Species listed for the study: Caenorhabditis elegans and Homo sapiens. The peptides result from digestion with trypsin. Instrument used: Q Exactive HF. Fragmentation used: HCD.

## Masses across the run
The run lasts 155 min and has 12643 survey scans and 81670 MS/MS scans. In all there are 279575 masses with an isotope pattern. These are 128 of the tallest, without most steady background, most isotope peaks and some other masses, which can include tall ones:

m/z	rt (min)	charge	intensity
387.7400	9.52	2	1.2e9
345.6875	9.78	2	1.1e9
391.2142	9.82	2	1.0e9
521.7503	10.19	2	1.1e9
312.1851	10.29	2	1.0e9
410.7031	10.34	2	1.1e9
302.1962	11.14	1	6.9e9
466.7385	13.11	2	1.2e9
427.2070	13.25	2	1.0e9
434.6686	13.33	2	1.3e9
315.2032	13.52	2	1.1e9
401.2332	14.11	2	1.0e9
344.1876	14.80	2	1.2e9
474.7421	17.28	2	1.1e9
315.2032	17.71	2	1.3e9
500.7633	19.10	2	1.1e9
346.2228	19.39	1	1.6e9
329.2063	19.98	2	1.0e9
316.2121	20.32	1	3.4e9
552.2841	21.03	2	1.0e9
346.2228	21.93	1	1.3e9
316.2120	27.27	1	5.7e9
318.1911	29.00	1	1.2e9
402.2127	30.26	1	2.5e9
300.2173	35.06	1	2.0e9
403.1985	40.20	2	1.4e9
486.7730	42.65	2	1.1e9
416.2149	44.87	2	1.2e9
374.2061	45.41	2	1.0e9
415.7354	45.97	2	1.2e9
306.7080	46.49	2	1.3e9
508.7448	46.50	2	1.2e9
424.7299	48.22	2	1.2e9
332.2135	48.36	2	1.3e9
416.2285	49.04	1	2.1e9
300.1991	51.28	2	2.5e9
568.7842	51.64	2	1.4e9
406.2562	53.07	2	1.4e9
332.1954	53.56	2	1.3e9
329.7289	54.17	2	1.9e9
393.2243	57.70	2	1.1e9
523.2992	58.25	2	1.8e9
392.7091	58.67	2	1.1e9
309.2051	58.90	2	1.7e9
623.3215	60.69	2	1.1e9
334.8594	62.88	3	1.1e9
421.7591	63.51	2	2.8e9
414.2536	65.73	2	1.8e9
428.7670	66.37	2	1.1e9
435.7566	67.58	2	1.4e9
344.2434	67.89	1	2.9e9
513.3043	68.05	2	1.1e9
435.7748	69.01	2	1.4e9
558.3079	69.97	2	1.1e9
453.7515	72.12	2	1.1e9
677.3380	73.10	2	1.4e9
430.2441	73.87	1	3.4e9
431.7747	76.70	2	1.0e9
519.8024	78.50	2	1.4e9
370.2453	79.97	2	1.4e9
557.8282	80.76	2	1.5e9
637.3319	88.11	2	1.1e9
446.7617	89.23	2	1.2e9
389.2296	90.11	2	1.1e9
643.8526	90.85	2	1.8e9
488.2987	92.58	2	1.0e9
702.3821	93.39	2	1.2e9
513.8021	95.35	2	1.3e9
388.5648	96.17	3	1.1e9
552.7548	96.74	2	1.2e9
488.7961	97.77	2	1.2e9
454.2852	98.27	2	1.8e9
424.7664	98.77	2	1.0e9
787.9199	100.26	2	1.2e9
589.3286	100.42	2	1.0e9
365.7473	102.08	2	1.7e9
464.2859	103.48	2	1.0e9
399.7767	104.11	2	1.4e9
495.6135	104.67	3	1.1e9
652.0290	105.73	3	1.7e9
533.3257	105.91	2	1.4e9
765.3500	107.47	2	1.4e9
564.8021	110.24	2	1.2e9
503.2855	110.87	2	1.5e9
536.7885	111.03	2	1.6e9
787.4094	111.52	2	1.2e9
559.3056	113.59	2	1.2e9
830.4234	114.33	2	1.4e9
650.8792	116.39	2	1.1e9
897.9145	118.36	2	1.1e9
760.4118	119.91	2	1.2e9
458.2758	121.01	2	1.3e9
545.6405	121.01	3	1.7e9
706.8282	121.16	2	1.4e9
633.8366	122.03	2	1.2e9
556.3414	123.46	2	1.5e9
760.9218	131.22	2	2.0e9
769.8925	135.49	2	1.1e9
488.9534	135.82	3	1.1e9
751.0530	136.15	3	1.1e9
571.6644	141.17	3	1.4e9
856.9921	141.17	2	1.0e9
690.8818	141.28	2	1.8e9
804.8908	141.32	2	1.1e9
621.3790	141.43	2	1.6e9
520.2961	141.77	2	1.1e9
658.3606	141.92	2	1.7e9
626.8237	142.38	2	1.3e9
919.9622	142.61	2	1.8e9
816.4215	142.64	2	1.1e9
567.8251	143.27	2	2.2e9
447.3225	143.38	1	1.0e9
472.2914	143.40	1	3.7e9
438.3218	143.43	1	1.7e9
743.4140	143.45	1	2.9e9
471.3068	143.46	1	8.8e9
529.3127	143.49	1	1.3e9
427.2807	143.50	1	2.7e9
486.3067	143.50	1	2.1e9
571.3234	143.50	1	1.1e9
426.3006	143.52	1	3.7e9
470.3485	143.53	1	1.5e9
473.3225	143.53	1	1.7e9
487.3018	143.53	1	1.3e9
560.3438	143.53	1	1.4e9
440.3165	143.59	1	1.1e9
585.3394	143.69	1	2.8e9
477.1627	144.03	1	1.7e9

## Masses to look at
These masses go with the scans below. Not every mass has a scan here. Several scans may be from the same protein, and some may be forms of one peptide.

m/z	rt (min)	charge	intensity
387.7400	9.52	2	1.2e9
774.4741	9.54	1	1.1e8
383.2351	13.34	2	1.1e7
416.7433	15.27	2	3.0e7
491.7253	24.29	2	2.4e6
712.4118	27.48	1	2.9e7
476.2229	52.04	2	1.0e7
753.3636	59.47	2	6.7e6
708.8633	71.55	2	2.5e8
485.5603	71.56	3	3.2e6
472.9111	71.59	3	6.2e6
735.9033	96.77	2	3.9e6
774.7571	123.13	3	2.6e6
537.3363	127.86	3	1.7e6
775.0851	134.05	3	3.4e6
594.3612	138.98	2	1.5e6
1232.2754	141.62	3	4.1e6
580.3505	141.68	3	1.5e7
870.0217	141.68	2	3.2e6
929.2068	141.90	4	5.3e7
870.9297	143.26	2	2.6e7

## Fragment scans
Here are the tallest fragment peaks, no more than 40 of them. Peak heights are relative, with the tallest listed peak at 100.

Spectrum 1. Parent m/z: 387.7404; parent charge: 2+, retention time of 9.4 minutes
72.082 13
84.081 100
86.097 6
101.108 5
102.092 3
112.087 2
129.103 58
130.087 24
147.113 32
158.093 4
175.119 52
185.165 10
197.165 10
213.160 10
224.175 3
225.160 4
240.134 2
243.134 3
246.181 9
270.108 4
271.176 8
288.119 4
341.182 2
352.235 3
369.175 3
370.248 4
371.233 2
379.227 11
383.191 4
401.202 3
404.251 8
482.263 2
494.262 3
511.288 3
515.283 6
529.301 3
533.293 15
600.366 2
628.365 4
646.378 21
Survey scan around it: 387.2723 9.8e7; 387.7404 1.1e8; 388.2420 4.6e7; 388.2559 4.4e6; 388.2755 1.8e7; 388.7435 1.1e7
Matched peaks: 84.081 is immonium K-NH3; 129.103 is y1-H2O; 147.113 is y1; 130.087 is y1-NH3; 646.378 is y6; 533.293 is y5; 72.082 is immonium V; 379.227 is precursor-NH3^2; 246.181 is y2; 404.251 is y4; 86.097 is immonium L/I; 515.283 is y5-H2O; 101.108 is a1; 270.108 is EGT-H2O internal; 288.119 is EGT internal; 628.365 is b6; 225.160 is b2-NH3; 401.202 is LEGT internal; 529.301 is b5; 224.175 is b2-H2O; 511.288 is b5-H2O; 371.233 is b3
Suggested sequence: KLEGTVK
Probability: 99%
Protein: Large ribosomal subunit protein uL11 (rpl-12, P61866)

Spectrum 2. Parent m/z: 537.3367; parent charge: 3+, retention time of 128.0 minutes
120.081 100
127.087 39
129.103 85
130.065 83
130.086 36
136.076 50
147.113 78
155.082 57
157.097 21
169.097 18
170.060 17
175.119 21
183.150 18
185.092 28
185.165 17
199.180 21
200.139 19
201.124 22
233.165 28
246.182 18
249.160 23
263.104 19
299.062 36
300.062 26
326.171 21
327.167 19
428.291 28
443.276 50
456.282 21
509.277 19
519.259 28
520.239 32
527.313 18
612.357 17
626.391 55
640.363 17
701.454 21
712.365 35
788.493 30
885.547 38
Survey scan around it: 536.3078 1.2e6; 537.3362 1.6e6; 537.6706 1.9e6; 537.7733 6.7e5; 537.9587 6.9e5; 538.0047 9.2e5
Matched peaks: 129.103 is y1-H2O; 147.113 is y1; 626.391 is b6; 443.276 is y9^2; 885.547 is y9; 130.086 is y1-NH3; 788.493 is y8; 456.282 is KIDV internal; 701.454 is y7; 327.167 is PSAA internal; 527.313 is b5; 246.182 is y2
Suggested sequence: VAKIDVVPSAASLIVK
Probability: 90%
Protein: Large ribosomal subunit protein uL11 (rpl-12, P61866)

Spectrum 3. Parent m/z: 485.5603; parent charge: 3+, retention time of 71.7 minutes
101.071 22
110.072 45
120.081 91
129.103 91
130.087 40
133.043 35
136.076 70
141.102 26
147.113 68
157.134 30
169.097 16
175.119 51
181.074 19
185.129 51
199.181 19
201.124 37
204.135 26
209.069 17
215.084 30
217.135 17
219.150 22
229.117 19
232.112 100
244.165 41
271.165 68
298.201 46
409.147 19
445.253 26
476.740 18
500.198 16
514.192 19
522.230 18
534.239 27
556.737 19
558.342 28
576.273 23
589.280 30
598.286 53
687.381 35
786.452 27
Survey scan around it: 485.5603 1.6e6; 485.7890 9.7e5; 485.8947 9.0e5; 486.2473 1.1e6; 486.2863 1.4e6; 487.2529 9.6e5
Matched peaks: 232.112 is a2; 129.103 is y1-H2O; 147.113 is y1; 598.286 is y13^2; 244.165 is y2; 130.087 is y1-NH3; 133.043 is a1; 589.280 is y13-H2O^2
Suggested sequence: C(cam)VGGEVGATSALAPK plus a calcium ion in place of two protons (+37.947 Da), site not determined
Probability: 40%
Protein: Large ribosomal subunit protein uL11 (rpl-12, P61866), if the peptide is right

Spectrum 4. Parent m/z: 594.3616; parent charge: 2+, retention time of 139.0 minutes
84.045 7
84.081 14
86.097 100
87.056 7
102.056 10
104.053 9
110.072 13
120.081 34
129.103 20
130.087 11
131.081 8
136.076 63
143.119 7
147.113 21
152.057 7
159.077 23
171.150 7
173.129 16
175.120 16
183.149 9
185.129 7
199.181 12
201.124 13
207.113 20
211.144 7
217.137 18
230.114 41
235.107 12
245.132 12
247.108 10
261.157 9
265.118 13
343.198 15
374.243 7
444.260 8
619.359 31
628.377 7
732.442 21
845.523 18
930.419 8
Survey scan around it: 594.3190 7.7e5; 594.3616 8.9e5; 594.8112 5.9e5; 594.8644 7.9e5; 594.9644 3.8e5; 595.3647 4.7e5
Matched peaks: 86.097 is immonium L/I; 136.076 is immonium Y; 230.114 is b3; 619.359 is y5; 159.077 is b2; 732.442 is y6; 207.113 is AY-CO internal; 845.523 is y7; 175.120 is y1; 343.198 is b4; 235.107 is AY internal; 183.149 is LP-CO internal; 131.081 is a2; 211.144 is LP internal; 185.129 is AL internal
Suggested sequence: SAALILPIAYR
Probability: 99%
Protein: Lysosomal cobalamin transporter (CELE_R12C12.9, Q21956)

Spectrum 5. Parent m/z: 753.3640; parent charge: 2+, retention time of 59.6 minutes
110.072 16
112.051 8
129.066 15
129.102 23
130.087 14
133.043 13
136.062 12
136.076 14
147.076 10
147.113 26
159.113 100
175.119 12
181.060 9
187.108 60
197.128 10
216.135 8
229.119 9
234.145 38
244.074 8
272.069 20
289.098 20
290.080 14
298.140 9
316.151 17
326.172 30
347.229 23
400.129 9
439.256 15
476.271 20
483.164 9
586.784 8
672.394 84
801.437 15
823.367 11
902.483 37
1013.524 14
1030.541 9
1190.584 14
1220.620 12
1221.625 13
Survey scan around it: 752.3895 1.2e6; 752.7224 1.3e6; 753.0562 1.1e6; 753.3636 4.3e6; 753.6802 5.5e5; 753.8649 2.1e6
Matched peaks: 159.113 is a2; 672.394 is y6; 187.108 is b2; 234.145 is y2; 902.483 is y8; 326.172 is EPV internal; 147.113 is y1; 129.102 is y1-H2O; 347.229 is y3; 272.069 is EC(cam)-H2O internal; 289.098 is C(cam)Q internal; 476.271 is y4; 316.151 is b3; 801.437 is y7; 439.256 is PVEI internal; 290.080 is EC(cam) internal; 1013.524 is y9-NH3; 130.087 is y1-NH3; 133.043 is immonium C(cam); 197.128 is PV internal; 229.119 is VE internal; 298.140 is b3-H2O; 1030.541 is y9; 216.135 is y2-H2O; 586.784 is y10-H2O^2
Suggested sequence: SVEC(cam)QTEPVEISK
Probability: 99%
Protein: Suppressor of aph-1 (sao-1, C6KRN1)

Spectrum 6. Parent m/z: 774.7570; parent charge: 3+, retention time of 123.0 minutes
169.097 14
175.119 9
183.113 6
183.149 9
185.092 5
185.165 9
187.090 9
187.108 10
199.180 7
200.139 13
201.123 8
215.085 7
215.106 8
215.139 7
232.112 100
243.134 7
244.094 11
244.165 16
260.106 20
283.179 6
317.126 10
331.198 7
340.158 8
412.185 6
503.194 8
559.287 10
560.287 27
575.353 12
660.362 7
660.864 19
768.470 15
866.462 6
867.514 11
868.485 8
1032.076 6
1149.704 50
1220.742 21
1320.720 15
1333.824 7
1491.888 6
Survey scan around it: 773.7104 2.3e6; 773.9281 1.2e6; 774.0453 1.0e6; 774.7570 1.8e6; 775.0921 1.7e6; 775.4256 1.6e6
Matched peaks: 232.112 is a2; 1149.704 is y11; 1220.742 is y12; 260.106 is b2; 244.165 is y2; 768.470 is y8; 169.097 is AP internal; 575.353 is y11^2; 867.514 is y9; 244.094 is GGE internal; 317.126 is b3; 201.123 is LS internal; 503.194 is b5; 1333.824 is y13; 331.198 is y3; 1032.076 is y22^2; 183.113 is LS-H2O internal; 1491.888 is y15; 283.179 is PK(cam) internal; 185.092 is SP internal
Suggested sequence: C(cam)VGGEVGATSALAPK(cam)VGPLGLSPK
Probability: 35%
Protein: Large ribosomal subunit protein uL11 (rpl-12, P61866), if the peptide is right

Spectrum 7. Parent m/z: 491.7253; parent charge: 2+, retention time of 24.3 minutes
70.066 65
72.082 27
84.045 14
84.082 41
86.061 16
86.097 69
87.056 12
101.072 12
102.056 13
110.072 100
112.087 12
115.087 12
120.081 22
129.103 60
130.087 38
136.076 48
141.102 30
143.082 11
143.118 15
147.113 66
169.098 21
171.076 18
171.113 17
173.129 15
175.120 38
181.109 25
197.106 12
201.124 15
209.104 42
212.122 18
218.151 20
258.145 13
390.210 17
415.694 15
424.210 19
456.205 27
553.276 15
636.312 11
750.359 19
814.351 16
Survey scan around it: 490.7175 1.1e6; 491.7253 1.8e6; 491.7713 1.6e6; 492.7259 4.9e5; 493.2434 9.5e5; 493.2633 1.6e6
Matched peaks: 70.066 is immonium P; 175.120 is y1; 141.102 is a2; 456.205 is y7^2; 120.081 is immonium F; 169.098 is b2; 390.210 is y3; 814.351 is y6; 87.056 is immonium N; 112.087 is immonium R-NH3
Suggested sequence: APNM(diox)FNTR
Probability: 60%
Protein: Small ribosomal subunit protein eS1 (rps-3A, P48154), if the peptide is right

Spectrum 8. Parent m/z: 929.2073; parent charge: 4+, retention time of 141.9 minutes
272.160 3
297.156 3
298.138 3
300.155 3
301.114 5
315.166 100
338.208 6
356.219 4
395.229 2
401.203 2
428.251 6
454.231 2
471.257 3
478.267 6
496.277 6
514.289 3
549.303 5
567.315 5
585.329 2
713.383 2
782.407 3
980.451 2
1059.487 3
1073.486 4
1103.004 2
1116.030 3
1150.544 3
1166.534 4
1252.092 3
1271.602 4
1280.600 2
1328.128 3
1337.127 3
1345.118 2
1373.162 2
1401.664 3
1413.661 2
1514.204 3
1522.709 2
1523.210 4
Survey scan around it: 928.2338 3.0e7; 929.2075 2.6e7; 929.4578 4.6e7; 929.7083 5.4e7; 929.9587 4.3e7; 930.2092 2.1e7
Matched peaks: 315.166 is y3; 496.277 is b5-H2O; 428.251 is y4; 338.208 is b3-H2O; 567.315 is b6-H2O; 301.114 is NGE internal; 1523.210 is b29^2 13C; 356.219 is b3; 1271.602 is b24-H2O^2; 297.156 is y3-H2O; 1514.204 is b29-NH3^2; 298.138 is y3-NH3; 300.155 is GEI internal; 1116.030 is b21^2; 272.160 is LGT internal; 1337.127 is b25^2; 1328.128 is b25-H2O^2; 1059.487 is b20^2; 514.289 is b5; 782.407 is b8-H2O; 1280.600 is b24^2; 401.203 is ESIA internal; 395.229 is b4-H2O; 713.383 is b7; 1522.709 is b29^2; 585.329 is b6
Suggested sequence: EILGTAQSVGC(cam)TIDGQ(deam)HPHDIIESIANGEIEIPAQ
Probability: 60%
Other contenders: EILGTAQSVGC(cam)TIDGQHPHDIIESIAN(deam)GEIEIPAQ (15%)
Protein: Large ribosomal subunit protein uL11 (rpl-12, P61866), if the peptide is right

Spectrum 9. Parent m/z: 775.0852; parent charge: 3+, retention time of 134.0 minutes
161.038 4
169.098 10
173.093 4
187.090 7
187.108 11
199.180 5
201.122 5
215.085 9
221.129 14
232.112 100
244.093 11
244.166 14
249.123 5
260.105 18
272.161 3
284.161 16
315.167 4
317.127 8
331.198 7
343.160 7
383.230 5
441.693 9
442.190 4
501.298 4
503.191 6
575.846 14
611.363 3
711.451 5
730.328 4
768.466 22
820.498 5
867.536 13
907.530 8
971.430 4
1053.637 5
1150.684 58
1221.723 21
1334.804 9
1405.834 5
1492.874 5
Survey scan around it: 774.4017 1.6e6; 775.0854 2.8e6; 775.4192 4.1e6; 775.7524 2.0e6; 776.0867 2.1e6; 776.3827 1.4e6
Matched peaks: 232.112 is a2; 1150.684 is y11; 768.466 is y8; 1221.723 is y12; 260.105 is b2; 284.161 is PK(cm) internal; 244.166 is y2; 575.846 is y11^2; 867.536 is y9; 244.093 is GGE internal; 169.098 is AP internal; 1334.804 is y13; 317.127 is b3; 331.198 is y3; 343.160 is VGGE internal; 503.191 is b5; 1492.874 is y15; 711.451 is y7; 1405.834 is y14; 383.230 is PK(cm)V internal; 1053.637 is y10; 201.122 is LS internal; 971.430 is b11-H2O; 173.093 is AT internal; 501.298 is y5; 730.328 is b8; 272.161 is SAL internal; 611.363 is y12^2
Suggested sequence: C(cam)VGGEVGATSALAPK(cm)VGPLGLSPK
Probability: 75%
Protein: Large ribosomal subunit protein uL11 (rpl-12, P61866), if the peptide is right

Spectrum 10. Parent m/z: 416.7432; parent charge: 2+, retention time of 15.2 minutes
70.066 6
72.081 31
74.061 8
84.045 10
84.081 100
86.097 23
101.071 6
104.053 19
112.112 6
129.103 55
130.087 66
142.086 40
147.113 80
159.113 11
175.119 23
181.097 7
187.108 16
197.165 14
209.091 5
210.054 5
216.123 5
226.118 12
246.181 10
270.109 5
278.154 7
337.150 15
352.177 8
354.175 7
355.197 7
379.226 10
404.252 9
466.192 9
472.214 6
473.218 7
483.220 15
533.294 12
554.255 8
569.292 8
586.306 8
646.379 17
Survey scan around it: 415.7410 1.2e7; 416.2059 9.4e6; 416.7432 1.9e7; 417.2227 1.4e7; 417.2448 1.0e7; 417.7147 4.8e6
Against scan 1, the neutral mass is about 58.01 Da heavier. The peaks in common include scan 1's y1, y2, y4, y5 and y6.
Matched peaks: 84.081 is immonium K-NH3; 147.113 is y1; 130.087 is y1-NH3; 129.103 is y1-H2O; 72.081 is immonium V; 86.097 is immonium L/I; 646.379 is y6; 533.294 is y5; 159.113 is a1; 84.045 is immonium E-H2O; 246.181 is y2; 404.252 is y4; 569.292 is b5-H2O; 74.061 is immonium T
Suggested sequence: K(cm)LEGTVK
Probability: 75%
Protein: Large ribosomal subunit protein uL11 (rpl-12, P61866), if the peptide is right

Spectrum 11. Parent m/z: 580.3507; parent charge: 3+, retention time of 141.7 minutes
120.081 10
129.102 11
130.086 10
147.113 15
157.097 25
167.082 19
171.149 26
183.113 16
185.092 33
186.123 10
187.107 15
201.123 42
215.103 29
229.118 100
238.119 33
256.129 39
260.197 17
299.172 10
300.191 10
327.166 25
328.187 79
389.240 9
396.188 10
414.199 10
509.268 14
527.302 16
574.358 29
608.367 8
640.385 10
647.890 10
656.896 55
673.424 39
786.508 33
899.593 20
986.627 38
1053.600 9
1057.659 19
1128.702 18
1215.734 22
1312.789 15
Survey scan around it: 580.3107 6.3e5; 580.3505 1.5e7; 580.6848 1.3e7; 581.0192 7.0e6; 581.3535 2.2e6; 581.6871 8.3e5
Matched peaks: 229.118 is b2; 328.187 is b3; 656.896 is y12^2; 201.123 is a2; 673.424 is y5; 256.129 is PSA internal; 986.627 is y8; 238.119 is PSA-H2O internal; 185.092 is PS internal; 786.508 is y6; 574.358 is y4; 215.103 is DV internal; 157.097 is PS-CO internal; 327.166 is PSAA internal; 1215.734 is y11; 899.593 is y7; 1057.659 is y9; 167.082 is PS-H2O internal; 1128.702 is y10; 260.197 is y2; 147.113 is y1; 187.107 is DV-CO internal; 1312.789 is y12; 129.102 is y1-H2O; 300.191 is a3; 130.086 is y1-NH3; 647.890 is y12-H2O^2; 414.199 is PSAAS internal; 389.240 is y3; 608.367 is y11^2
Suggested sequence: IDVVPSAASLIVK(cam)ELK
Probability: 90%
Protein: Large ribosomal subunit protein uL11 (rpl-12, P61866)

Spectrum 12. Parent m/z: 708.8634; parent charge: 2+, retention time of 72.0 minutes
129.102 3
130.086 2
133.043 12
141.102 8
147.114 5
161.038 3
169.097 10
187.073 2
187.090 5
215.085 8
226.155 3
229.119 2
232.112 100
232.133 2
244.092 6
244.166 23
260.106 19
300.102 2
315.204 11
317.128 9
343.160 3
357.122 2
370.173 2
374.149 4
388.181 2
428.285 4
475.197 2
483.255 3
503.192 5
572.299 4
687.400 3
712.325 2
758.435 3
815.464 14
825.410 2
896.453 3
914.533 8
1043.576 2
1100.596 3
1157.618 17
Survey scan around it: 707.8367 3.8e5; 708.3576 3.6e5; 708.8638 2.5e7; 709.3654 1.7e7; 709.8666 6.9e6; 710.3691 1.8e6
Matched peaks: 232.112 is a2; 244.166 is y2; 260.106 is b2; 1157.618 is y13; 815.464 is y9; 133.043 is a1; 315.204 is y3; 169.097 is AP internal; 317.128 is b3; 141.102 is AP-CO internal; 914.533 is y10; 244.092 is GGE internal; 147.114 is y1; 503.192 is b5; 428.285 is y4; 374.149 is b4; 129.102 is y1-H2O; 687.400 is y7; 226.155 is y2-H2O; 343.160 is VGGE internal; 1100.596 is y12; 758.435 is y8; 130.086 is y1-NH3; 187.073 is GE internal; 475.197 is a5; 1043.576 is y11; 229.119 is EV internal
Suggested sequence: C(cam)VGGEVGATSALAPK
Probability: 99%
Protein: Large ribosomal subunit protein uL11 (rpl-12, P61866)

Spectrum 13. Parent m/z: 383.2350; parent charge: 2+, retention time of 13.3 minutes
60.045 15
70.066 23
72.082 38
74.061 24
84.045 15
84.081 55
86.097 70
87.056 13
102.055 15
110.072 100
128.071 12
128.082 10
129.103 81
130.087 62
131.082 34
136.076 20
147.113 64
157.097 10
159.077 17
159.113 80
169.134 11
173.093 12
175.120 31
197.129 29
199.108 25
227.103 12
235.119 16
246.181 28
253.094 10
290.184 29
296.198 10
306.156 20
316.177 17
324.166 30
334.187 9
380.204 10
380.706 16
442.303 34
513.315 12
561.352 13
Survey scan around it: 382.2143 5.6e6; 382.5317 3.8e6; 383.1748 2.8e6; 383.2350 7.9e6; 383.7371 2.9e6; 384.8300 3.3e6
Matched peaks: 110.072 is immonium H; 129.103 is y1-H2O; 159.113 is a2; 147.113 is y1; 130.087 is y1-NH3; 84.081 is immonium K-NH3; 72.082 is immonium V; 442.303 is y4; 324.166 is b3; 197.129 is PV internal; 290.184 is y5^2; 246.181 is y2; 70.066 is immonium P; 306.156 is b3-H2O; 235.119 is HP internal; 60.045 is a1; 169.134 is PV-CO internal; 296.198 is PVV internal; 334.187 is VHP internal
Suggested sequence: SVHPVVK
Probability: 95%
Protein: Large ribosomal subunit protein uL22m (mrpl-22, Q9XX18)

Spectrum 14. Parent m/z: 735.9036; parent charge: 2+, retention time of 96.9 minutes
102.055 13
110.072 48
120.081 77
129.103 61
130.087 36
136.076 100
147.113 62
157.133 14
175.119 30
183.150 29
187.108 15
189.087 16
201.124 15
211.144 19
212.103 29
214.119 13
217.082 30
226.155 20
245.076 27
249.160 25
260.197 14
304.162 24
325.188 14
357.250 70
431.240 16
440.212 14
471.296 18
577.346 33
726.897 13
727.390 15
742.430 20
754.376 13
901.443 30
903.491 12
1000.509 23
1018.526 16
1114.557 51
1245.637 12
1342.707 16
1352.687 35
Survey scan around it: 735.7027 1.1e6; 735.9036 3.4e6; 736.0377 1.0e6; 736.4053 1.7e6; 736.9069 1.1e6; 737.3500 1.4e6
Matched peaks: 120.081 is immonium F; 357.250 is y3; 147.113 is y1; 129.103 is y1-H2O; 1114.557 is b10; 130.087 is y1-NH3; 217.082 is DE-CO internal; 901.443 is b8; 212.103 is PN internal; 183.150 is PL-CO internal; 245.076 is DE internal; 1000.509 is b9; 226.155 is b2; 211.144 is PL internal; 471.296 is y4; 1342.707 is y12; 1018.526 is y9; 727.390 is precursor-NH3^2; 325.188 is PNL internal; 260.197 is y2; 440.212 is PNLD internal; 754.376 is b7; 102.055 is immonium E; 726.897 is precursor-H2O^2; 214.119 is VN internal; 1245.637 is y11; 903.491 is y8
Suggested sequence: KPNLDEGFVNPLK
Probability: 99%
Protein: Large ribosomal subunit protein uL22m (mrpl-22, Q9XX18)

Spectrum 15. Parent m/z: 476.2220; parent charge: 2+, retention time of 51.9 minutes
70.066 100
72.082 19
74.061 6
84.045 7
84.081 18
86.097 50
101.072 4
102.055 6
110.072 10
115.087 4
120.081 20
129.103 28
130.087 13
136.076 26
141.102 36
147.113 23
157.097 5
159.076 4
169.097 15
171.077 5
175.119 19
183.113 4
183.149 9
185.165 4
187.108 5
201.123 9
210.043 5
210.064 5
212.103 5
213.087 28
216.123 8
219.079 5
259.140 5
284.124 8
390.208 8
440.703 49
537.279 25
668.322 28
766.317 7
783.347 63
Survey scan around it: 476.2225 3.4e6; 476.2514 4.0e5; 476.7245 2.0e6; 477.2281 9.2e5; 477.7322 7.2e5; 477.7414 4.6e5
Matched peaks: 70.066 is immonium P; 783.347 is y6; 440.703 is y7^2; 141.102 is a2; 213.087 is PN(deam) internal; 668.322 is y5; 537.279 is y4; 120.081 is immonium F; 175.119 is y1; 169.097 is b2; 390.208 is y3; 284.124 is b3; 766.317 is y6-NH3; 74.061 is immonium T; 259.140 is y2-NH3
Suggested sequence: APN(deam)MFNTR
Probability: 99%
Protein: Small ribosomal subunit protein eS1 (rps-3A, P48154)

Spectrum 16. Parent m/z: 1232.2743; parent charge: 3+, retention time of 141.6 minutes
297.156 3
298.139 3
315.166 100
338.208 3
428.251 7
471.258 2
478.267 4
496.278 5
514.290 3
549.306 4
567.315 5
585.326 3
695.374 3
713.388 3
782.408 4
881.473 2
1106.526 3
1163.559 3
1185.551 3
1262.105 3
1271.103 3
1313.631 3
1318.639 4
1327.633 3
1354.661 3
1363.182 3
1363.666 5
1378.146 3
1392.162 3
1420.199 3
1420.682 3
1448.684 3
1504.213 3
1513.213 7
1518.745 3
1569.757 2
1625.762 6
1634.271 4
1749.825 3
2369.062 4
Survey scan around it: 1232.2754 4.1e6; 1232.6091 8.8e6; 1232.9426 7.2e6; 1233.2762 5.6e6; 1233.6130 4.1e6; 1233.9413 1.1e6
Matched peaks: 315.166 is y3; 428.251 is y4; 1513.213 is b29^2; 1625.762 is b31-NH3^2; 567.315 is b6-H2O; 496.278 is b5-H2O; 1634.271 is b31^2; 782.408 is b8-H2O; 1318.639 is b25-H2O^2; 1106.526 is b21^2; 1448.684 is b28^2; 297.156 is y3-H2O; 1262.105 is b24-H2O^2; 1327.633 is b25^2; 713.388 is b7; 338.208 is b3-H2O; 1363.182 is b26^2; 1504.213 is b29-H2O^2; 1271.103 is b24^2; 298.139 is y3-NH3; 1420.199 is b27^2; 1749.825 is b17; 1313.631 is b13-NH3; 514.290 is b5; 1354.661 is b26-NH3^2; 585.326 is b6; 695.374 is b7-H2O; 881.473 is b9-H2O; 1569.757 is b30^2
Suggested sequence: EILGTAQSVGC(cam)TID(-h2o)GQHPHDIIESIANGEIEIPAQ
Probability: 15%
Other contenders: EILGTAQS(-h2o)VGC(cam)TIDGQHPHDIIESIANGEIEIPAQ (10%); EILGTAQSVGC(cam)TIDGQHPHD(-h2o)IIESIANGEIEIPAQ (10%)
Protein: Large ribosomal subunit protein uL11 (rpl-12, P61866), if the peptide is right

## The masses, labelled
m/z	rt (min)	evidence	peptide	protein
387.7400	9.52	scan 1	KLEGTVK	rpl-12
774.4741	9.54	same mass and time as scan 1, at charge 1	KLEGTVK	rpl-12
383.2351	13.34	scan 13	SVHPVVK	mrpl-22
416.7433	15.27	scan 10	K(cm)LEGTVK (uncertain)	rpl-12, if the peptide is right
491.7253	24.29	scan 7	APNM(diox)FNTR (uncertain)	rps-3A, if the peptide is right
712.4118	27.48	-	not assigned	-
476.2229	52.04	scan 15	APN(deam)MFNTR	rps-3A
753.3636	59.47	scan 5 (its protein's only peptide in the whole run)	SVEC(cam)QTEPVEISK	sao-1 (rests on one peptide)
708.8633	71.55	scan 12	C(cam)VGGEVGATSALAPK	rpl-12
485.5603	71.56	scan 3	C(cam)VGGEVGATSALAPK with a calcium ion in place of two protons (+37.947 Da) (unlocalised) (only a guess)	rpl-12, if the peptide is right
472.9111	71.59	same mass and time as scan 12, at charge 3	C(cam)VGGEVGATSALAPK	rpl-12
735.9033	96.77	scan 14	KPNLDEGFVNPLK	mrpl-22
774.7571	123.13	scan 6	C(cam)VGGEVGATSALAPK(cam)VGPLGLSPK (only a guess)	rpl-12, if the peptide is right
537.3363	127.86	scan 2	VAKIDVVPSAASLIVK	rpl-12
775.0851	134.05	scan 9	C(cam)VGGEVGATSALAPK(cm)VGPLGLSPK (uncertain)	rpl-12, if the peptide is right
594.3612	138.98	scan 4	SAALILPIAYR	Lysosomal cobalamin transporter (Q21956)
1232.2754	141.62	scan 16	EILGTAQSVGC(cam)TID(-h2o)GQHPHDIIESIANGEIEIPAQ (only a guess)	rpl-12, if the peptide is right
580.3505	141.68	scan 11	IDVVPSAASLIVK(cam)ELK	rpl-12
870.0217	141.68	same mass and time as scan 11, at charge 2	IDVVPSAASLIVK(cam)ELK	rpl-12
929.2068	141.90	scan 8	EILGTAQSVGC(cam)TIDGQ(deam)HPHDIIESIANGEIEIPAQ (uncertain)	rpl-12, if the peptide is right
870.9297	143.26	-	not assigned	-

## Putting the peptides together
- Scans 1, 2, 11 and 12: 4 peptides of Large ribosomal subunit protein uL11 (rpl-12, P61866). These scans cover residues 17-31, 68-86 and 124-130 of its 165 residues. Scans 3, 6, 8, 9, 10 and 16 may belong here too.
- Scans 13 and 14: 2 peptides of Large ribosomal subunit protein uL22m (mrpl-22, Q9XX18). These scans cover residues 24-30 and 72-84 of its 260 residues.